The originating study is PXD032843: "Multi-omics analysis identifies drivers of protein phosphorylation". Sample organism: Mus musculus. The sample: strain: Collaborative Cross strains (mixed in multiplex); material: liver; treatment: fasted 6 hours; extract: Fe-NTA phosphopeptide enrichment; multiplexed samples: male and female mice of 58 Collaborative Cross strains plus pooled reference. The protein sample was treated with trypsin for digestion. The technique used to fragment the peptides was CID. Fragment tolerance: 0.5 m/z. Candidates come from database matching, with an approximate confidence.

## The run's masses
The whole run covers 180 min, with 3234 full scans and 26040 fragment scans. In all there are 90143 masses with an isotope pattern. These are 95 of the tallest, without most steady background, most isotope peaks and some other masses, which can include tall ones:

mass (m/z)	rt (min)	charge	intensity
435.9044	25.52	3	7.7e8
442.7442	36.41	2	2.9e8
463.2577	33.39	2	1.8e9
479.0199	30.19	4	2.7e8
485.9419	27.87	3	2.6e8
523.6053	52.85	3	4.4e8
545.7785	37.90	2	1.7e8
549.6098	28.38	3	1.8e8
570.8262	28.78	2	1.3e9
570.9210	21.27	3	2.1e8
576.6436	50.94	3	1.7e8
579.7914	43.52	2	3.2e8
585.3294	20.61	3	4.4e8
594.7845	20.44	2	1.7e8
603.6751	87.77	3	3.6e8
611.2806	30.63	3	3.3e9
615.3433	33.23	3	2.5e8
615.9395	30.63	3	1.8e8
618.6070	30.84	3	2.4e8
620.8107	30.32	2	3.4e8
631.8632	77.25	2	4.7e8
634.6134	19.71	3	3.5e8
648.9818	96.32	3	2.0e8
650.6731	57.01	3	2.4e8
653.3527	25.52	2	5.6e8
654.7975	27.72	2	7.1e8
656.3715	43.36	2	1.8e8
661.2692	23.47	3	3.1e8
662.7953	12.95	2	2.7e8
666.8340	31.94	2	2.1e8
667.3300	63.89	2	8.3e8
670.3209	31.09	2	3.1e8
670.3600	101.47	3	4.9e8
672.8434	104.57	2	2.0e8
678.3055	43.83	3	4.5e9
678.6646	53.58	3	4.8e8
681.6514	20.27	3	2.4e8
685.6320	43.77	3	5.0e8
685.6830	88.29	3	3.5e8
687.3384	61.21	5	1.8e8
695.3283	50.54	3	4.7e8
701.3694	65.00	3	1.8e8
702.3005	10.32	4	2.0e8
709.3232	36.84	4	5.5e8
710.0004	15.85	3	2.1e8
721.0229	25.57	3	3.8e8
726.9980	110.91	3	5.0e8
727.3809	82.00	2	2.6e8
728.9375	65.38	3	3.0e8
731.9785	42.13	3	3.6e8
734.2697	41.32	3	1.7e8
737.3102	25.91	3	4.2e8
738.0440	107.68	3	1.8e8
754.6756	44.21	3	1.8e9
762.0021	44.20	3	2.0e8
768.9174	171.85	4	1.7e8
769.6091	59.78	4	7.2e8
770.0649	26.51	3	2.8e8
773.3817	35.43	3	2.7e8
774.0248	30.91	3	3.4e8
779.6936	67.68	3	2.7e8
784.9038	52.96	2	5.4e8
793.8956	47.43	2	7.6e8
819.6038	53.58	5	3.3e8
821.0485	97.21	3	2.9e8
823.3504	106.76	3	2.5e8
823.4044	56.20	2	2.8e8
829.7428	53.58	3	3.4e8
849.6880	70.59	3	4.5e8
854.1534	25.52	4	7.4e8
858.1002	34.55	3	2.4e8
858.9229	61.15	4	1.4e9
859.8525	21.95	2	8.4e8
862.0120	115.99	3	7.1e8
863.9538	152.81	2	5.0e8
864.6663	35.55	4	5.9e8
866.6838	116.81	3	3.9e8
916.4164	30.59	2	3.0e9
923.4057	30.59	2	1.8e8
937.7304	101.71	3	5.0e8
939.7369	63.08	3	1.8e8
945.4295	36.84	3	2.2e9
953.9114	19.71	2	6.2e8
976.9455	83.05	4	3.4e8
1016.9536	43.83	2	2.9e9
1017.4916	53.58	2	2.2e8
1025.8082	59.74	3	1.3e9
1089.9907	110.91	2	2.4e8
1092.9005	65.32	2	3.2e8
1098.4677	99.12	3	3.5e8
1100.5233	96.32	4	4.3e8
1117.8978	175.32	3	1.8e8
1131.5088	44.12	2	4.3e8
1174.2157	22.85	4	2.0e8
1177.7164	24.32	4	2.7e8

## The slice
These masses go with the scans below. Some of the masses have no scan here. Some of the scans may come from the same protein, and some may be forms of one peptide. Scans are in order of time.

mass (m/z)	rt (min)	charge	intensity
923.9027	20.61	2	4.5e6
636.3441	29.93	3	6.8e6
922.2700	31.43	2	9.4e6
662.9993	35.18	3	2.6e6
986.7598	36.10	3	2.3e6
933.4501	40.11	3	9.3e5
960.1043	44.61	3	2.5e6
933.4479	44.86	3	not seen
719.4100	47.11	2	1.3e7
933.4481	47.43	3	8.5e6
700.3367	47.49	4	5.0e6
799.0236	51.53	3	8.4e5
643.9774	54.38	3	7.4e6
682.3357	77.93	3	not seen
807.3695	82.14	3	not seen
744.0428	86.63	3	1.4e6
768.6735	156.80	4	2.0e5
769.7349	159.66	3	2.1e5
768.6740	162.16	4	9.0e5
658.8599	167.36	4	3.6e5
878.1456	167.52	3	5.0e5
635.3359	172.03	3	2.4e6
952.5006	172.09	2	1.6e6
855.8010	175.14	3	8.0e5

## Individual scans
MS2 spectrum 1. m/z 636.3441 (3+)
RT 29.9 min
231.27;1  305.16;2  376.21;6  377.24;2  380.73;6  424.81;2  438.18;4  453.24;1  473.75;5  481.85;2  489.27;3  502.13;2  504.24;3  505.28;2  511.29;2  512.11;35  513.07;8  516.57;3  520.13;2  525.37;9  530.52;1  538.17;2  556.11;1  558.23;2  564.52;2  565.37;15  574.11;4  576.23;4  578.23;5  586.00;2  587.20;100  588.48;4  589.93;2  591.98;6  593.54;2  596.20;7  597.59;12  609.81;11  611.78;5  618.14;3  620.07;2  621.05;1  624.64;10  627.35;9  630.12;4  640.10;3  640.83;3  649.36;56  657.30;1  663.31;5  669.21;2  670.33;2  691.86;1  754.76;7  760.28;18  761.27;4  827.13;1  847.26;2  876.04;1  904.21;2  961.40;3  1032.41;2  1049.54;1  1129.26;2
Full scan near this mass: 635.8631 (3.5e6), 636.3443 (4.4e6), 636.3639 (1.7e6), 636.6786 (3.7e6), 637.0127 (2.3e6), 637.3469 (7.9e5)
ID: [TMT6plex]-RGS[Phospho]PPAAGGSPSSLK[TMT6plex]
ID confidence: 0.99
From: Krueppel-like factor 3 (Klf3, Q60980)
Peaks accounted for: y1 at 376.21 | y1 iso1 at 377.24 | y5^2 at 380.73 | b7-H3PO4^2 at 424.81 | b6^2 at 438.18 | b7^2 at 473.75 | y2 at 489.27 | b3-H3PO4 at 512.11 | b3-H3PO4 iso1 at 513.07 | y9^2 at 516.57 | b10-H3PO4^2 at 525.37 | b10-H2O^2 at 565.37 | y3 at 576.23 | y12^2 at 649.36 | y4 at 663.31 | y5 at 760.28 | y8 at 961.40

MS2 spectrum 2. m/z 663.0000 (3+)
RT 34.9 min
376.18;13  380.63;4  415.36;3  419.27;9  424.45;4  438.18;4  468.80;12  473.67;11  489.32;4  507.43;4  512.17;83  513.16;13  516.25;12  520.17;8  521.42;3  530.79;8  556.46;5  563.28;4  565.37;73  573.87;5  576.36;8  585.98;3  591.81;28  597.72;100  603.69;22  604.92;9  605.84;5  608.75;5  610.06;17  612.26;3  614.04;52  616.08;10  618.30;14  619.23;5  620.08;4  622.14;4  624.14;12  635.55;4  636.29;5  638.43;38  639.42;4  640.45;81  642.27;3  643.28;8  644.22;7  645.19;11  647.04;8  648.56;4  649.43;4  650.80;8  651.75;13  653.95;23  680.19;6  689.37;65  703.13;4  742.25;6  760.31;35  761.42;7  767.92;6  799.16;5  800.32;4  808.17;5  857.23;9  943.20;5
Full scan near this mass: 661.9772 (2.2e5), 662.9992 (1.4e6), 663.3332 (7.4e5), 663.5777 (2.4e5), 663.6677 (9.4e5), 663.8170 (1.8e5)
Compared with scan 1, this peptide measures about 79.97 Da heavier. Shared peaks include scan 1's b7^2, y1, y2, y3 and y5. Moved by the same mass, divided by the ion's charge: that scan's y12^2 to 689.37.
ID: [TMT6plex]-RGS[Phospho]PPAAGGS[Phospho]PSSLK[TMT6plex]
ID confidence: 0.99
From: Krueppel-like factor 3 (Klf3, Q60980)
Peaks accounted for: y1 at 376.18 | b7^2 at 473.67 | y2 at 489.32 | b3-H3PO4 at 512.17 | b3-H3PO4 iso1 at 513.16 | b10-H3PO4^2 at 565.37 | y3 at 576.36 | b3 at 610.06 | b10^2 or b11-H3PO4^2 at 614.04 | y12-H3PO4^2 or y11^2 at 640.45 | y12^2 at 689.37 | y5 at 760.31 | y5 iso1 at 761.42 | b6-H2O at 857.23

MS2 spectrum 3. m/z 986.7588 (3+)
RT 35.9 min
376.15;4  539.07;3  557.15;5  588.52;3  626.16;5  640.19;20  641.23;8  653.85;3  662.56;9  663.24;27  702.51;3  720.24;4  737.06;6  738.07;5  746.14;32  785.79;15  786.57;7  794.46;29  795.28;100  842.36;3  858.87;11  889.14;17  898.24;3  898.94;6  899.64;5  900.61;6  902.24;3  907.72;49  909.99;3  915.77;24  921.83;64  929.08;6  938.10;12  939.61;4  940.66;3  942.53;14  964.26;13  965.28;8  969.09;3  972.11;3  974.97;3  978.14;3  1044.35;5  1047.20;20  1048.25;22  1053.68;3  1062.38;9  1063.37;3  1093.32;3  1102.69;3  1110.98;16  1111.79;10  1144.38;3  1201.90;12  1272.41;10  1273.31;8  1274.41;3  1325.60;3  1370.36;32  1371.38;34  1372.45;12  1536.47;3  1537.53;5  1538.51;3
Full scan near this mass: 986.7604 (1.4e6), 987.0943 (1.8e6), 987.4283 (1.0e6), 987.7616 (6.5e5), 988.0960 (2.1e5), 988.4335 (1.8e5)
ID: [TMT6plex]-GQAAT[Phospho]PET[Phospho]PQPS[Phospho]PPSGSGSESYK[TMT6plex]
ID confidence: 0.45
Next best: [TMT6plex]-GQAAT[Phospho]PETPQPS[Phospho]PPS[Phospho]GSGSESYK[TMT6plex] [0.15]; [TMT6plex]-GQAAT[Phospho]PET[Phospho]PQPSPPSGS[Phospho]GSESYK[TMT6plex] [0.10]; [TMT6plex]-GQAAT[Phospho]PET[Phospho]PQPSPPS[Phospho]GSGSESYK[TMT6plex] [0.10]
From: Hepatocyte nuclear factor 4-alpha (Hnf4a, P49698)
Peaks accounted for (best match): y1 at 376.15 | b5-H3PO4 at 640.19 | b5-H3PO4 iso1 at 641.23 | y11-H2O^2 at 653.85 | y11^2 at 663.24 | b5-H2O at 720.24 | y12^2 or y13-H3PO4^2 at 746.14 | y13-H2O^2 at 785.79 | y13^2 at 795.28 | y5 at 842.36 | y14^2 at 858.87 | y6 at 899.64 | y15^2 at 907.72 | b16-H3PO4^2 at 938.10 | b7 at 964.26 | b7 iso1 at 965.28 | y17^2 or y18-H3PO4^2 at 1062.38 | y18^2 at 1110.98 | b9-H3PO4 at 1144.38 | y19^2 or b21-H2O^2 at 1201.90 | y21^2 or b10-H3PO4 at 1272.41 | b10 at 1370.36 | b10 iso1 at 1371.38

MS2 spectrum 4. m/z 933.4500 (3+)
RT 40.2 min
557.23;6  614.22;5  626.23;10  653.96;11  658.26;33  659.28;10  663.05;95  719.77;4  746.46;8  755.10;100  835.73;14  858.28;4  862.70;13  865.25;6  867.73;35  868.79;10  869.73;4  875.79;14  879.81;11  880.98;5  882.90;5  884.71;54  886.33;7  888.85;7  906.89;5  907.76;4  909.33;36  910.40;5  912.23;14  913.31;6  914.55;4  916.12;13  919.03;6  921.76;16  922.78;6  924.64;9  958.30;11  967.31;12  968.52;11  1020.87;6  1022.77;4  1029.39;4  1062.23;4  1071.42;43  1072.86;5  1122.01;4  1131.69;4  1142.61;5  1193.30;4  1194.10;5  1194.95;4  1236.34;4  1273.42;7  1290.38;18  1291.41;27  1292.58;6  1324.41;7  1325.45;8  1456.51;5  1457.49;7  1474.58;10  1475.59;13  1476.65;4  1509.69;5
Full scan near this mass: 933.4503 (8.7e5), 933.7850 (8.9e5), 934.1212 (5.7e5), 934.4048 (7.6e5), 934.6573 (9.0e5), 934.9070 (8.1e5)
ID: [TMT6plex]-GQAATPET[Phospho]PQPSPPSGSGSESYK[TMT6plex]
ID confidence: 0.45
Next best: [TMT6plex]-GQAATPETPQPS[Phospho]PPSGSGSESYK[TMT6plex] [0.35]
From: Hepatocyte nuclear factor 4-alpha (Hnf4a, P49698), if the peptide is right
Peaks accounted for (best match): b4 at 557.23 | y10^2 at 614.22 | y3 at 626.23 | y11-H2O^2 at 653.96 | b5 at 658.26 | b5 iso1 at 659.28 | y11^2 at 663.05 | y15^2 at 867.73 | b16^2 at 906.89 | y16-H3PO4^2 at 909.33 | y16^2 at 958.30 | b8-H3PO4 at 967.31 | y18^2 at 1071.42 | b10-NH3 at 1273.42 | b10 at 1290.38 | y11 at 1324.41 | b12-H2O at 1456.51 | b12 at 1474.58

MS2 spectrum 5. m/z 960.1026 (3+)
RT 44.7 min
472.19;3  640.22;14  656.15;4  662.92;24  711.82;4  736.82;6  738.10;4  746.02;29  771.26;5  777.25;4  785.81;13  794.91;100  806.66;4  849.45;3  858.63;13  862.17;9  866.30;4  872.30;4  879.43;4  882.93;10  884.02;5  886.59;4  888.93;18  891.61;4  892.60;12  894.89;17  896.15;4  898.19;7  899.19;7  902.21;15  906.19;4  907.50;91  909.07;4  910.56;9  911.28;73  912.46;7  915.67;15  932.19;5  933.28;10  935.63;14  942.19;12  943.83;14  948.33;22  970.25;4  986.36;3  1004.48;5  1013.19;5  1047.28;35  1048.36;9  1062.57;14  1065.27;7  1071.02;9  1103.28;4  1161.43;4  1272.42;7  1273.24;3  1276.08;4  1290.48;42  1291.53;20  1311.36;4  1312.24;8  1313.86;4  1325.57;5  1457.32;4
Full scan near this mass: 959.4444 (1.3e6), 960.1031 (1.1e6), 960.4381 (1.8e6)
ID: [TMT6plex]-GQAAT[Phospho]PETPQPS[Phospho]PPSGSGSESYK[TMT6plex]
ID confidence: 0.85
From: Hepatocyte nuclear factor 4-alpha (Hnf4a, P49698)
Peaks accounted for: b5-H3PO4 at 640.22 | y11^2 at 662.92 | y13-H2O^2 at 785.81 | y13^2 at 794.91 | y15-H3PO4^2 or y14^2 at 858.63 | y15^2 at 907.50 | y16-H3PO4^2 at 909.07 | y7 at 986.36 | y18^2 at 1071.02 | b10 at 1290.48 | b10 iso1 at 1291.53

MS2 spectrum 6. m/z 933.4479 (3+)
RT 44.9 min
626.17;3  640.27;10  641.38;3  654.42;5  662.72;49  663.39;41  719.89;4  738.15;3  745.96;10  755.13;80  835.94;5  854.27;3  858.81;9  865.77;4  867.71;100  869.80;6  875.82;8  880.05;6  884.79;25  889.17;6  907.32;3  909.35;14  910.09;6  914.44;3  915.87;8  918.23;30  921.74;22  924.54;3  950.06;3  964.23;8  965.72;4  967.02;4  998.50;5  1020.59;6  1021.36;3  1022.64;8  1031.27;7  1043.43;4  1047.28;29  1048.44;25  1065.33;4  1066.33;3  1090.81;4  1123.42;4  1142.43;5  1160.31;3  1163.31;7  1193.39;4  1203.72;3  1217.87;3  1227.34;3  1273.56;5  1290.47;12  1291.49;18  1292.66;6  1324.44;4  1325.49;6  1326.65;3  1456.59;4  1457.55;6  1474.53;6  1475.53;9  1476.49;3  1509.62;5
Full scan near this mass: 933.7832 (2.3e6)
Relative to scan 5, this peptide measures about 79.96 Da lighter. Recurring here: that scan's b10 and y11^2. Moved by the same mass, divided by the ion's charge: scan 5's y15^2 to 867.71.
ID: [TMT6plex]-GQAAT[Phospho]PETPQPSPPSGSGSESYK[TMT6plex]
ID confidence: 0.85
From: Hepatocyte nuclear factor 4-alpha (Hnf4a, P49698)
Peaks accounted for: y3 at 626.17 | b5-H3PO4 at 640.27 | b5-H3PO4 iso1 at 641.38 | y11^2 at 662.72 | y13-H2O^2 at 745.96 | y4 at 755.13 | y15-NH3^2 or y15-H2O^2 at 858.81 | y15^2 at 867.71 | y16-NH3^2 or y16-H2O^2 at 909.35 | y16^2 at 918.23 | b7 at 964.23 | y8 at 1043.43 | b8-H2O at 1047.28 | b8 at 1065.33 | b8 iso1 at 1066.33 | y10 at 1227.34 | b10 at 1290.47 | y11 at 1324.44 | b12 at 1474.53

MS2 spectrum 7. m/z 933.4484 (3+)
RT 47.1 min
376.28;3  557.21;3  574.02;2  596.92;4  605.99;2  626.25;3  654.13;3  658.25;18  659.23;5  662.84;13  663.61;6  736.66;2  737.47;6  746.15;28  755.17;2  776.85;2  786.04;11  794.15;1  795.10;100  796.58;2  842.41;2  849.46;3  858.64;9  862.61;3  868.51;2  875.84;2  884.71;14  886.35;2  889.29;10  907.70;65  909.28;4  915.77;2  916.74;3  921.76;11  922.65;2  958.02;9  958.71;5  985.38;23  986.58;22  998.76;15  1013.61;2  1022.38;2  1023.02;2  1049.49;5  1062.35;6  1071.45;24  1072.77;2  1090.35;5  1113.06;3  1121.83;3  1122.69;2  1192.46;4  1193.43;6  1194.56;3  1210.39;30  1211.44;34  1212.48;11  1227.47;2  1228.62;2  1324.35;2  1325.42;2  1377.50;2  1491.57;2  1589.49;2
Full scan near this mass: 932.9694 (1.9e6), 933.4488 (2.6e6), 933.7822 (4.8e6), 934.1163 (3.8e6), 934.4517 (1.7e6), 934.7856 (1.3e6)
Compared with scan 5, the neutral mass is about 79.96 Da lighter. The peaks in common include scan 5's y11^2, y13^2, y15^2 and y18^2. Moved by the same mass: scan 5's b10 to 1210.39.
ID: [TMT6plex]-GQAATPETPQPS[Phospho]PPSGSGSESYK[TMT6plex]
ID confidence: 0.98
From: Hepatocyte nuclear factor 4-alpha (Hnf4a, P49698)
Peaks accounted for: y1 at 376.28 | b4 at 557.21 | y3 at 626.25 | b5 at 658.25 | b5 iso1 at 659.23 | y11^2 at 662.84 | y12^2 or y13-H3PO4^2 at 746.15 | b14-H3PO4^2 or y13-H2O^2 at 786.04 | y13^2 at 795.10 | y14^2 or y15-H3PO4^2 at 858.64 | y15^2 at 907.70 | y16^2 at 958.02 | b8 at 985.38 | y18^2 at 1071.45 | b10-NH3 at 1193.43 | b10-NH3 iso1 at 1194.56 | b10 at 1210.39 | y12 at 1491.57

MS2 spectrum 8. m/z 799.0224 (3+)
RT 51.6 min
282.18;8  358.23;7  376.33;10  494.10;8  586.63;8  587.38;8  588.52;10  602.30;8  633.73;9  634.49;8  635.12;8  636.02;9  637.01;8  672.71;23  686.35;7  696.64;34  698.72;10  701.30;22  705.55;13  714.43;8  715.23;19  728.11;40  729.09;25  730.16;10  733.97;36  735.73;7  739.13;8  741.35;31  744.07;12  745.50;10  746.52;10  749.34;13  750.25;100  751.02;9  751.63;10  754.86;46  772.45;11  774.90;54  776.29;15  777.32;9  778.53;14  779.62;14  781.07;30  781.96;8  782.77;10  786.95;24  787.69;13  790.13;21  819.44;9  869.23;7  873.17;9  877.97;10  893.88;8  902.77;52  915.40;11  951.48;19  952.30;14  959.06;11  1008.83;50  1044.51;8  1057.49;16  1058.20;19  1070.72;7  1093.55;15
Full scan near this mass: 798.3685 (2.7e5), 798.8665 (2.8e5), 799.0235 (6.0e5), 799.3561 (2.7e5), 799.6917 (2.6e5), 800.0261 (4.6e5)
ID: not identified

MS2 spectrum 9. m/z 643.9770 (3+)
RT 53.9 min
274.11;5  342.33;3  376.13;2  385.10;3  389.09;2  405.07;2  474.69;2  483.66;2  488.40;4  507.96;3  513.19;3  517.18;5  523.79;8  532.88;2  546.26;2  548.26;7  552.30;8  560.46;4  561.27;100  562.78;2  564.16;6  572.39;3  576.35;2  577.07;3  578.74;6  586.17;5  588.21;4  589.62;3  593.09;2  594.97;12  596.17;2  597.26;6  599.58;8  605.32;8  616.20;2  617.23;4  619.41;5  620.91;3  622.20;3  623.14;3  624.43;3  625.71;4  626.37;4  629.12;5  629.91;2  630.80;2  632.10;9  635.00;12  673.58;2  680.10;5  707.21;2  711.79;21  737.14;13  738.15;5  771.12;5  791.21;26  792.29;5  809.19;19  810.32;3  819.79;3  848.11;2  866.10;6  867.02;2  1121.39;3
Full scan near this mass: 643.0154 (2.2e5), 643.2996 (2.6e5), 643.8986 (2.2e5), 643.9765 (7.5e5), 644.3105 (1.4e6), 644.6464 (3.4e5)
ID: [TMT6plex]-TLS[Phospho]PTPSAEGYQDVR
ID confidence: 0.80
Next best: [TMT6plex]-T[Phospho]LSPTPSAEGYQDVR [0.10]; [TMT6plex]-TLSPT[Phospho]PSAEGYQDVR [0.05]
From: Actin-binding LIM protein 1 (Ablim1, Q8K4G5)
Peaks accounted for (best match): y2 at 274.11 | y3 at 389.09 | b8-H3PO4^2 at 483.66 | b3-H3PO4 at 513.19 | y4 at 517.18 | b9-H3PO4^2 at 548.26 | y10^2 at 561.27 | b3-H2O at 593.09 | y6 at 737.14 | y6 iso1 at 738.15 | b5-H2O or y14-H2O^2 at 791.21 | b5 at 809.19 | b5 iso1 at 810.32 | y7 at 866.10 | y7 iso1 at 867.02 | y10 at 1121.39

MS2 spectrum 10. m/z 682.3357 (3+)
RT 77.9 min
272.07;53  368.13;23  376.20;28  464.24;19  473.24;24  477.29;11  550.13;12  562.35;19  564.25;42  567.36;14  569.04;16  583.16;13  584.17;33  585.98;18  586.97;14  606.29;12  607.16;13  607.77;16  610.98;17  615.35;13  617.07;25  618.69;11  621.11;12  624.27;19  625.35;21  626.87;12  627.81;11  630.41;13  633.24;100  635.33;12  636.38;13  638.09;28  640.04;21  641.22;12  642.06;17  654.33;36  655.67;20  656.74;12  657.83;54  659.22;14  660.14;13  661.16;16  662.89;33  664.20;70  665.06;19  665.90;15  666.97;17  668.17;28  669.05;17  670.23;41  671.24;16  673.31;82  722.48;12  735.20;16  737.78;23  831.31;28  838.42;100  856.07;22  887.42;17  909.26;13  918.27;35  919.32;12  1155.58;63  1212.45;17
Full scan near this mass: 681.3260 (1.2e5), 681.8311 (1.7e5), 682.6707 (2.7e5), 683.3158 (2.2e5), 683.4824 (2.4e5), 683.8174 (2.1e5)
ID: [TMT6plex]-LEPVYSPAGS[Phospho]PPPGDPR
ID confidence: 0.90
From: Ribosomal protein S6 kinase alpha-4 (Rps6ka4, Q9Z2B9)
Peaks accounted for: y2 at 272.07 | y7^2 at 368.13 | y11^2 at 564.25 | y12^2 at 607.77 | y6-NH3 at 621.11 | y6 at 638.09 | b10^2 or b11-H3PO4^2 at 655.67 | b4 at 668.17 | y7 at 735.20 | b5 at 831.31 | b15-H3PO4^2 at 838.42 | b15^2 at 887.42 | b6 at 918.27 | b6 iso1 at 919.32 | b10-H3PO4 at 1212.45

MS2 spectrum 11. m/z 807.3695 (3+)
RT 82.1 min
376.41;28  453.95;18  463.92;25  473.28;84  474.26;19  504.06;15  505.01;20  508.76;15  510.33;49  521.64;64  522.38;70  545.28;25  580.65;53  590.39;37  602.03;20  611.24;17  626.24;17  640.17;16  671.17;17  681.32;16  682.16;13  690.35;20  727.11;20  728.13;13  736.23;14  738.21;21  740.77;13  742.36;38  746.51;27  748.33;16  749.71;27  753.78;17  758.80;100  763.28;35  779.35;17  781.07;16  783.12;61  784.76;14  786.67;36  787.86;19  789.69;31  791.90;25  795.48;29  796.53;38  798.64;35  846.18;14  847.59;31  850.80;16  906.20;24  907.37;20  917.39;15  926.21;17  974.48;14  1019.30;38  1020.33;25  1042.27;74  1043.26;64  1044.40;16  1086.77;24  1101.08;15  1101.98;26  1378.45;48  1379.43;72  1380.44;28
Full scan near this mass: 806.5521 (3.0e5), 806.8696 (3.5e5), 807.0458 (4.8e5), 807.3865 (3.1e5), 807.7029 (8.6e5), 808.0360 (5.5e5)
ID: [TMT6plex]-DC[Carbamidomethyl]LC[Carbamidomethyl]QLC[Carbamidomethyl]AQPMSSS[Phospho]PK[TMT6plex]
ID confidence: 0.90
Next best: [TMT6plex]-DC[Carbamidomethyl]LC[Carbamidomethyl]QLC[Carbamidomethyl]AQPMSS[Phospho]SPK[TMT6plex] [0.05]
From: Actin-binding LIM protein 1 (Ablim1, Q8K4G5)
Peaks accounted for (best match): y2 at 473.28 | y2 iso1 at 474.26 | b2 at 505.01 | y7^2 at 521.64 | a3 or b7^2 at 590.39 | y3 at 640.17 | y4 at 727.11 | b10^2 at 738.21 | b12^2 at 847.59 | b5 at 906.20 | b14^2 at 974.48 | b6 at 1019.30 | b6 iso1 at 1020.33 | y7 at 1042.27 | b9 at 1378.45

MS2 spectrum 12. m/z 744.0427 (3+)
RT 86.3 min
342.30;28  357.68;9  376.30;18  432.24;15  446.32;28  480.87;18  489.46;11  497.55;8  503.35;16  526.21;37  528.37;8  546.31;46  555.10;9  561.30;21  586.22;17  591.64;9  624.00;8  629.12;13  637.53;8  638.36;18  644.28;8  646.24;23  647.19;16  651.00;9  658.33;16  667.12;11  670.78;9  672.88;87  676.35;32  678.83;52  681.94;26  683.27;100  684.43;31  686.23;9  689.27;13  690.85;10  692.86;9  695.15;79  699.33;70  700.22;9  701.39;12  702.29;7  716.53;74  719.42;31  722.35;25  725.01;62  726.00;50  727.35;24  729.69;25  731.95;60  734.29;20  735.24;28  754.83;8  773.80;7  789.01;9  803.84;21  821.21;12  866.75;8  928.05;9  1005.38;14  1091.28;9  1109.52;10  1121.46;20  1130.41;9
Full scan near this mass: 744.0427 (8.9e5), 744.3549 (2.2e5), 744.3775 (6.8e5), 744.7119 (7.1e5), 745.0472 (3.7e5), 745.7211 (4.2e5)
ID: [TMT6plex]-RAS[Phospho]PGLSMPSSS[Phospho]PPIK[TMT6plex]
ID confidence: 0.70
Next best: [TMT6plex]-RAS[Phospho]PGLSMPSS[Phospho]SPPIK[TMT6plex] [0.10]; [TMT6plex]-RAS[Phospho]PGLSMPS[Phospho]SSPPIK[TMT6plex] [0.10]
From: Krueppel-like factor 3 (Klf3, Q60980)
Peaks accounted for (best match): y1 at 376.30 | b6^2 at 446.32 | y2 at 489.46 | b3-H3PO4 at 526.21 | b8-H2O^2 at 546.31 | b9-H3PO4^2 or b8^2 at 555.10 | y8^2 at 561.30 | y3 at 586.22 | y10^2 at 670.78 | b11-H2O^2 at 681.94 | y4 at 683.27 | y4 iso1 at 684.43 | b11^2 at 690.85 | y11^2 at 727.35 | y13-H3PO4^2 at 754.83 | b13-H3PO4^2 at 773.80 | y13^2 at 803.84 | b15^2 at 928.05 | b8 at 1109.52 | y8 at 1121.46

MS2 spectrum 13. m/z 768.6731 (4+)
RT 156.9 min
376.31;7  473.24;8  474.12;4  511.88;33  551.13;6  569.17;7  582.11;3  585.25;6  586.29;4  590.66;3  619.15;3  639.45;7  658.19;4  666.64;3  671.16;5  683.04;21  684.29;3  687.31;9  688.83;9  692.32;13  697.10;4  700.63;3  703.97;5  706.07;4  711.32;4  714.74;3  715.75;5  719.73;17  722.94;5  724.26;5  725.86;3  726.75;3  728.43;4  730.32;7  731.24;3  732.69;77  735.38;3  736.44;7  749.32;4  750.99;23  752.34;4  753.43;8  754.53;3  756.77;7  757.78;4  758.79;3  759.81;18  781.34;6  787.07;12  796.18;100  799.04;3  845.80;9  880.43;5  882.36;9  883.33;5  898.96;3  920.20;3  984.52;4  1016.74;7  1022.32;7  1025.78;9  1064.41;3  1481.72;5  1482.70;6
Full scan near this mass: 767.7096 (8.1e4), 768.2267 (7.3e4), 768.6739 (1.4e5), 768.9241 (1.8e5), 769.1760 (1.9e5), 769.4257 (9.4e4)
ID: [TMT6plex]-IEIPVTPTSQSVPSSPSIPGT[Phospho]PTLK[TMT6plex]
ID confidence: 0.80
From: mRNA (2'-O-methyladenosine-N(6)-)-methyltransferase (Pcif1, P59114), if the peptide is right
Peaks accounted for: y7^2 at 511.88 | b3 at 585.25 | y4 at 687.31 | b12-H2O^2 at 732.69 | a5 at 753.43 | b5 at 781.34 | y13^2 at 796.18 | y14^2 at 845.80 | b6 at 882.36 | b6 iso1 at 883.33 | y7 at 1022.32 | b18^2 at 1025.78 | b12 at 1481.72

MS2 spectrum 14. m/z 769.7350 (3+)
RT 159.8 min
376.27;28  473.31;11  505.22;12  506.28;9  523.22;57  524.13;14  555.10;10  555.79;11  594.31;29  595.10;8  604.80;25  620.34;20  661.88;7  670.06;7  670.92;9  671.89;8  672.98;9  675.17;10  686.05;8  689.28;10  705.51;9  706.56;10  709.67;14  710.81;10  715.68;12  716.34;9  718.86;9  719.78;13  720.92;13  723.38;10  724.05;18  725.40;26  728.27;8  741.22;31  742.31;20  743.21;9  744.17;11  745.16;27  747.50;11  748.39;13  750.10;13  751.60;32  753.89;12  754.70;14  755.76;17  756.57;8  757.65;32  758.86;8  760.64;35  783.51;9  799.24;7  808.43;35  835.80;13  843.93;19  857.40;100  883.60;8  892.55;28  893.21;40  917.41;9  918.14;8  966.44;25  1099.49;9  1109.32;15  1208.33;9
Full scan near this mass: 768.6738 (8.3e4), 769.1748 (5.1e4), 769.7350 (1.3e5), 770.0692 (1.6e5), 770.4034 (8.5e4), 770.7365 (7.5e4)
ID: [TMT6plex]-ATC[Carbamidomethyl]IS[Phospho]PGLVETQFAFK[TMT6plex]
ID confidence: 0.95
From: Dehydrogenase/reductase SDR family member 11 (Dhrs11, Q3U0B3)
Peaks accounted for: y1 at 376.27 | y2-H2O at 505.22 | y2 at 523.22 | y2 iso1 at 524.13 | b8^2 at 555.10 | y3 at 594.31 | b9^2 at 604.80 | b10-H3PO4^2 at 620.34 | b11-H3PO4^2 at 670.92 | b4 at 675.17 | b11^2 at 719.78 | y4-H2O at 723.38 | y4 at 741.22 | b13-H3PO4^2 at 808.43 | b14-H3PO4^2 at 843.93 | b13^2 at 857.40 | b14^2 at 893.21 | b15-H3PO4^2 at 917.41 | b15^2 at 966.44 | y7 at 1099.49 | b8 at 1109.32 | b9 at 1208.33

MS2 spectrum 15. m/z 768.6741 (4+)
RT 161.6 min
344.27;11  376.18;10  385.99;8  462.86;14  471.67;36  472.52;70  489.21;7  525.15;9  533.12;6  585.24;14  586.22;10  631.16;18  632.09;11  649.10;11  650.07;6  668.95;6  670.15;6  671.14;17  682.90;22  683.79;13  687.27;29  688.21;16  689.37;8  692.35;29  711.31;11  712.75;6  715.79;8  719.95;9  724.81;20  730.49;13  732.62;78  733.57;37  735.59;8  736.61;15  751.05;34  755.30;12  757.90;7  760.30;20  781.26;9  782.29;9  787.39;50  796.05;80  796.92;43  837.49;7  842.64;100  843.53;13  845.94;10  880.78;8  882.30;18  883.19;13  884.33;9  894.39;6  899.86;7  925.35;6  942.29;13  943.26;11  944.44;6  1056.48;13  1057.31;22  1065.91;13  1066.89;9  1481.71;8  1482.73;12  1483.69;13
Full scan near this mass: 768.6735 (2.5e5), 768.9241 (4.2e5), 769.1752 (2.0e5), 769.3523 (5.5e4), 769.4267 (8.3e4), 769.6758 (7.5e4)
ID: [TMT6plex]-IEIPVTPTSQSVPSS[Phospho]PSIPGTPTLK[TMT6plex]
ID confidence: 0.60
Next best: [TMT6plex]-IEIPVTPTSQSVPS[Phospho]SPSIPGTPTLK[TMT6plex] [0.10]; [TMT6plex]-IEIPVTPTSQSVPSSPS[Phospho]IPGTPTLK[TMT6plex] [0.10]
From: mRNA (2'-O-methyladenosine-N(6)-)-methyltransferase (Pcif1, P59114)
Peaks accounted for (best match): y4^2 at 344.27 | y1 at 376.18 | y7^2 at 471.67 | y2 at 489.21 | b3 at 585.24 | y4 at 687.27 | y4 iso1 at 688.21 | b12-H2O^2 at 732.62 | b5 at 781.26 | y13^2 at 796.05 | y14^2 at 845.94 | b6 at 882.30 | y7-NH3 at 925.35 | y7 at 942.29 | b18-H2O^2 at 1056.48 | b18^2 at 1065.91 | b12 at 1481.71

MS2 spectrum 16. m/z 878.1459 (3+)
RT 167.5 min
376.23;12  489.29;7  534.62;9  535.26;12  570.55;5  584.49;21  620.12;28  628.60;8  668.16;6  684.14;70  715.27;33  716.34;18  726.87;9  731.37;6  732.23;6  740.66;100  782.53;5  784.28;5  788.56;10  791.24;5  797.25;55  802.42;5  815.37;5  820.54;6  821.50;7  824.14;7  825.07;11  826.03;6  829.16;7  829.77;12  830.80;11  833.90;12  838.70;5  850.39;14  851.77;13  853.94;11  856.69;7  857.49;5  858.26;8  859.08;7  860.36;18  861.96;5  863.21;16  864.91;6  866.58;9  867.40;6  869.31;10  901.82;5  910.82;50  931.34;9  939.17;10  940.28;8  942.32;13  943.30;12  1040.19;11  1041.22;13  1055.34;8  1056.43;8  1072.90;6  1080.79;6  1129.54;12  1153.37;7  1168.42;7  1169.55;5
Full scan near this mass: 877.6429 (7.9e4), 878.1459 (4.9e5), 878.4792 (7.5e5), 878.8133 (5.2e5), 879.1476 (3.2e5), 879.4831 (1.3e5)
ID: [TMT6plex]-TPFQVEHVAQLLTGS[Phospho]PELK[TMT6plex]
ID confidence: 0.95
From: m7GpppX diphosphatase (Dcps, Q9DAR7)
Peaks accounted for: y1 at 376.23 | y2 at 489.29 | b7^2 at 534.62 | b9^2 at 620.12 | b10^2 or y11-H3PO4^2 at 684.14 | y4 at 715.27 | y4 iso1 at 716.34 | b11^2 at 740.66 | b12^2 at 797.25 | y13^2 at 851.77 | b15-H3PO4^2 at 910.82 | b6 at 931.34 | y6 at 939.17 | y6 iso1 at 940.28 | y7-H3PO4 at 942.32 | y7 at 1040.19 | y8-H3PO4 at 1055.34 | y8 at 1153.37 | y9-H3PO4 at 1168.42 | y9-H3PO4 iso1 at 1169.55

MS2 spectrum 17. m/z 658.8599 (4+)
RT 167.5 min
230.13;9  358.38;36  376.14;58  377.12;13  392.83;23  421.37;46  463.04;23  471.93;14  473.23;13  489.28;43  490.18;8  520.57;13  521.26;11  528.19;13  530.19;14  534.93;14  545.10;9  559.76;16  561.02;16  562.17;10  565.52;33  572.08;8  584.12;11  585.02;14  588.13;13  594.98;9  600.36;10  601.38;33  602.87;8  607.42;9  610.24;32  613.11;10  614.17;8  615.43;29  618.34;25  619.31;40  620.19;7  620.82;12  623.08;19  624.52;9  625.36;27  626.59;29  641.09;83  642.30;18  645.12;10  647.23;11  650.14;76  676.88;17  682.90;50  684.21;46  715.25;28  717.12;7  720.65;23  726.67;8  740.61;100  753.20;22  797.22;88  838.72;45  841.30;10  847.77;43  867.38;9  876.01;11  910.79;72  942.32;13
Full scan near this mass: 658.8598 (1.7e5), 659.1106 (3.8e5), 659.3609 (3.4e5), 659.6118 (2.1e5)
Same neutral mass as scan 16, in a different charge state and at about the same time. Shared peaks include scan 16's b7^2, b11^2, b12^2, y1, y2 and y4.
ID: [TMT6plex]-TPFQVEHVAQLLTGS[Phospho]PELK[TMT6plex]
ID confidence: 0.98
From: m7GpppX diphosphatase (Dcps, Q9DAR7)
Peaks accounted for: y4^2 or y1-H2O at 358.38 | y1 at 376.14 | y1 iso1 at 377.12 | y6-H3PO4^2 at 421.37 | y2 at 489.28 | y2 iso1 at 490.18 | b7^2 at 534.93 | y3-H2O at 600.36 | y3 at 618.34 | y4 at 715.25 | b11^2 at 740.61 | b12^2 at 797.22 | y6-H3PO4 at 841.30 | b13^2 at 847.77 | b14^2 at 876.01 | b15-H3PO4^2 at 910.79 | y7-H3PO4 at 942.32

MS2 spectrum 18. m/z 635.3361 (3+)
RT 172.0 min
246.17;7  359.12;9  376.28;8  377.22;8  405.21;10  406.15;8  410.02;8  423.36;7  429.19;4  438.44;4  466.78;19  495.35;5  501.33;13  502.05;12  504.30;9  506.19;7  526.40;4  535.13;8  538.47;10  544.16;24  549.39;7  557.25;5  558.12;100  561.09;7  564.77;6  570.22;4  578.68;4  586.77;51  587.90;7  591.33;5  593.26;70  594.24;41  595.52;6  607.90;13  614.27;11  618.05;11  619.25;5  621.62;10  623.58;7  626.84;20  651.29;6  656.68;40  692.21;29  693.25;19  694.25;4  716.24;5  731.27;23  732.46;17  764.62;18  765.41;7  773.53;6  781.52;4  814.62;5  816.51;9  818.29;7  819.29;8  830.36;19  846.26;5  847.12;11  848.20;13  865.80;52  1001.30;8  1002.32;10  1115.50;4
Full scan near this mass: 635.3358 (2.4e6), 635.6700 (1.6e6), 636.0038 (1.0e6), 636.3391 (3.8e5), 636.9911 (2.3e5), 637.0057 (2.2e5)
ID: [TMT6plex]-FALGLSGGS[Phospho]LVSM[Oxidation]LAR
ID confidence: 0.95
From: 6-phosphogluconolactonase (Pgls, Q9CQ60)
Peaks accounted for: y2 at 246.17 | y3 at 359.12 | b1 at 377.22 | b8^2 at 466.78 | b9-H3PO4^2 at 501.33 | y11-H3PO4^2 at 538.47 | y10^2 or b3-NH3 at 544.16 | b10-H3PO4^2 at 558.12 | b3 at 561.09 | y11^2 at 586.77 | y5 at 593.26 | b4 at 618.05 | b11^2 at 656.68 | y6 at 692.21 | b5 at 731.27 | y15^2 or b13-H2O^2 at 764.62 | b13^2 at 773.53 | b15-H3PO4^2 at 816.51 | b6 at 818.29 | b14^2 at 830.36 | b15^2 at 865.80 | b9-H3PO4 at 1001.30

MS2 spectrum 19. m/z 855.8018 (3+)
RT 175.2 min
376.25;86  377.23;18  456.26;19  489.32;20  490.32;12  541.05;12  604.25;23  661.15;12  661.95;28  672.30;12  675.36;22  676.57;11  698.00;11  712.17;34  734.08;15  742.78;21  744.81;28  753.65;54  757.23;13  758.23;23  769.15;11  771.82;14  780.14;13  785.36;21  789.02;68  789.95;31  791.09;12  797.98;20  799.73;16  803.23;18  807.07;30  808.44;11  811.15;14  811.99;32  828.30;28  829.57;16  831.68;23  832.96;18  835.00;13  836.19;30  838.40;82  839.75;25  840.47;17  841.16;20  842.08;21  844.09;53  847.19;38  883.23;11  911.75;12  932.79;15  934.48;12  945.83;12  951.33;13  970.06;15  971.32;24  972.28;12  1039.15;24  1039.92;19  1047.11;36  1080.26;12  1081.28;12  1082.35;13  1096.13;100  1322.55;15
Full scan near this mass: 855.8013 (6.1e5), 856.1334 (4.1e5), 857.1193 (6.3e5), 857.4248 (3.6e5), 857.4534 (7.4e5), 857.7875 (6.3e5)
ID: [TMT6plex]-LLPDAVLEQLTTAS[Phospho]EADIK[TMT6plex]
ID confidence: 0.80
Next best: [TMT6plex]-LLPDAVLEQLTT[Phospho]ASEADIK[TMT6plex] [0.15]
From: U3 small nucleolar RNA-associated protein NOL7 (Nol7, Q9D7Z3)
Peaks accounted for (best match): y1 at 376.25 | y1 iso1 at 377.23 | b2 at 456.26 | y2 at 489.32 | y3 at 604.25 | y4 at 675.36 | b11^2 at 712.17 | b13-H2O^2 at 789.02 | b13^2 at 797.98 | b6 at 838.40 | b15^2 at 945.83 | y6 at 971.32 | y6 iso1 at 972.28 | b17^2 at 1039.15

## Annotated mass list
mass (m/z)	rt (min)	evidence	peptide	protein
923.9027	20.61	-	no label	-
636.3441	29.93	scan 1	[TMT6plex]-RGS[Phospho]PPAAGGSPSSLK[TMT6plex]	Klf3
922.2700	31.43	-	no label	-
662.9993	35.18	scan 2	[TMT6plex]-RGS[Phospho]PPAAGGS[Phospho]PSSLK[TMT6plex]	Klf3
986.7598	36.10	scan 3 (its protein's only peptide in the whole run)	[TMT6plex]-GQAAT[Phospho]PET[Phospho]PQPS[Phospho]PPSGSGSESYK[TMT6plex] (site uncertain)	Hnf4a (rests on one peptide)
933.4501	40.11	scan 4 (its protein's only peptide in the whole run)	[TMT6plex]-GQAATPET[Phospho]PQPSPPSGSGSESYK[TMT6plex] (only a guess)	Hnf4a, if the peptide is right (rests on one peptide)
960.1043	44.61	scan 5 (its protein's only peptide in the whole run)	[TMT6plex]-GQAAT[Phospho]PETPQPS[Phospho]PPSGSGSESYK[TMT6plex]	Hnf4a (rests on one peptide)
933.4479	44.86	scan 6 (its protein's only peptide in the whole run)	[TMT6plex]-GQAAT[Phospho]PETPQPSPPSGSGSESYK[TMT6plex]	Hnf4a (rests on one peptide)
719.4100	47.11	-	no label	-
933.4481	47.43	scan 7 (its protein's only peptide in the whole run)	[TMT6plex]-GQAATPETPQPS[Phospho]PPSGSGSESYK[TMT6plex]	Hnf4a (rests on one peptide)
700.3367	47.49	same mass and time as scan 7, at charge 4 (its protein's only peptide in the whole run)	[TMT6plex]-GQAATPETPQPS[Phospho]PPSGSGSESYK[TMT6plex]	Hnf4a (rests on one peptide)
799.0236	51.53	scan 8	no label	-
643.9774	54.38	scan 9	[TMT6plex]-TLS[Phospho]PTPSAEGYQDVR (site uncertain)	Ablim1
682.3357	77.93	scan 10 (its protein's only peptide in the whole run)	[TMT6plex]-LEPVYSPAGS[Phospho]PPPGDPR	Rps6ka4 (rests on one peptide)
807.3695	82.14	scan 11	[TMT6plex]-DC[Carbamidomethyl]LC[Carbamidomethyl]QLC[Carbamidomethyl]AQPMSSS[Phospho]PK[TMT6plex] (site uncertain)	Ablim1
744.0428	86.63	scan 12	[TMT6plex]-RAS[Phospho]PGLSMPSSS[Phospho]PPIK[TMT6plex] (site uncertain)	Klf3
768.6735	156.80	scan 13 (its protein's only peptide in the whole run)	[TMT6plex]-IEIPVTPTSQSVPSSPSIPGT[Phospho]PTLK[TMT6plex] (uncertain)	Pcif1, if the peptide is right (rests on one peptide)
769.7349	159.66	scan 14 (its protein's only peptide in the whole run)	[TMT6plex]-ATC[Carbamidomethyl]IS[Phospho]PGLVETQFAFK[TMT6plex]	Dhrs11 (rests on one peptide)
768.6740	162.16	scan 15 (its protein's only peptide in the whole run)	[TMT6plex]-IEIPVTPTSQSVPSS[Phospho]PSIPGTPTLK[TMT6plex] (site uncertain)	Pcif1 (rests on one peptide)
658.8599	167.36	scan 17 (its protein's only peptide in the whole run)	[TMT6plex]-TPFQVEHVAQLLTGS[Phospho]PELK[TMT6plex]	Dcps (rests on one peptide)
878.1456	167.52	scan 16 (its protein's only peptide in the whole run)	[TMT6plex]-TPFQVEHVAQLLTGS[Phospho]PELK[TMT6plex]	Dcps (rests on one peptide)
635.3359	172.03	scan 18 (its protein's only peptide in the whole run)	[TMT6plex]-FALGLSGGS[Phospho]LVSM[Oxidation]LAR	Pgls (rests on one peptide)
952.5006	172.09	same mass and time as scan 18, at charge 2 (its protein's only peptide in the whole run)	[TMT6plex]-FALGLSGGS[Phospho]LVSM[Oxidation]LAR	Pgls (rests on one peptide)
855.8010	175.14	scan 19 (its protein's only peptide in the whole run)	[TMT6plex]-LLPDAVLEQLTTAS[Phospho]EADIK[TMT6plex] (site uncertain)	Nol7 (rests on one peptide)

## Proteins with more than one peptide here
- Scans 1, 2 and 12: 2 peptides of Krueppel-like factor 3 (Klf3, Q60980). These scans cover residues 69-83 and 89-104 of its 344 residues.
- Scans 9 and 11: 2 peptides of Actin-binding LIM protein 1 (Ablim1, Q8K4G5). These scans cover residues 203-218 and 473-487 of its 861 residues.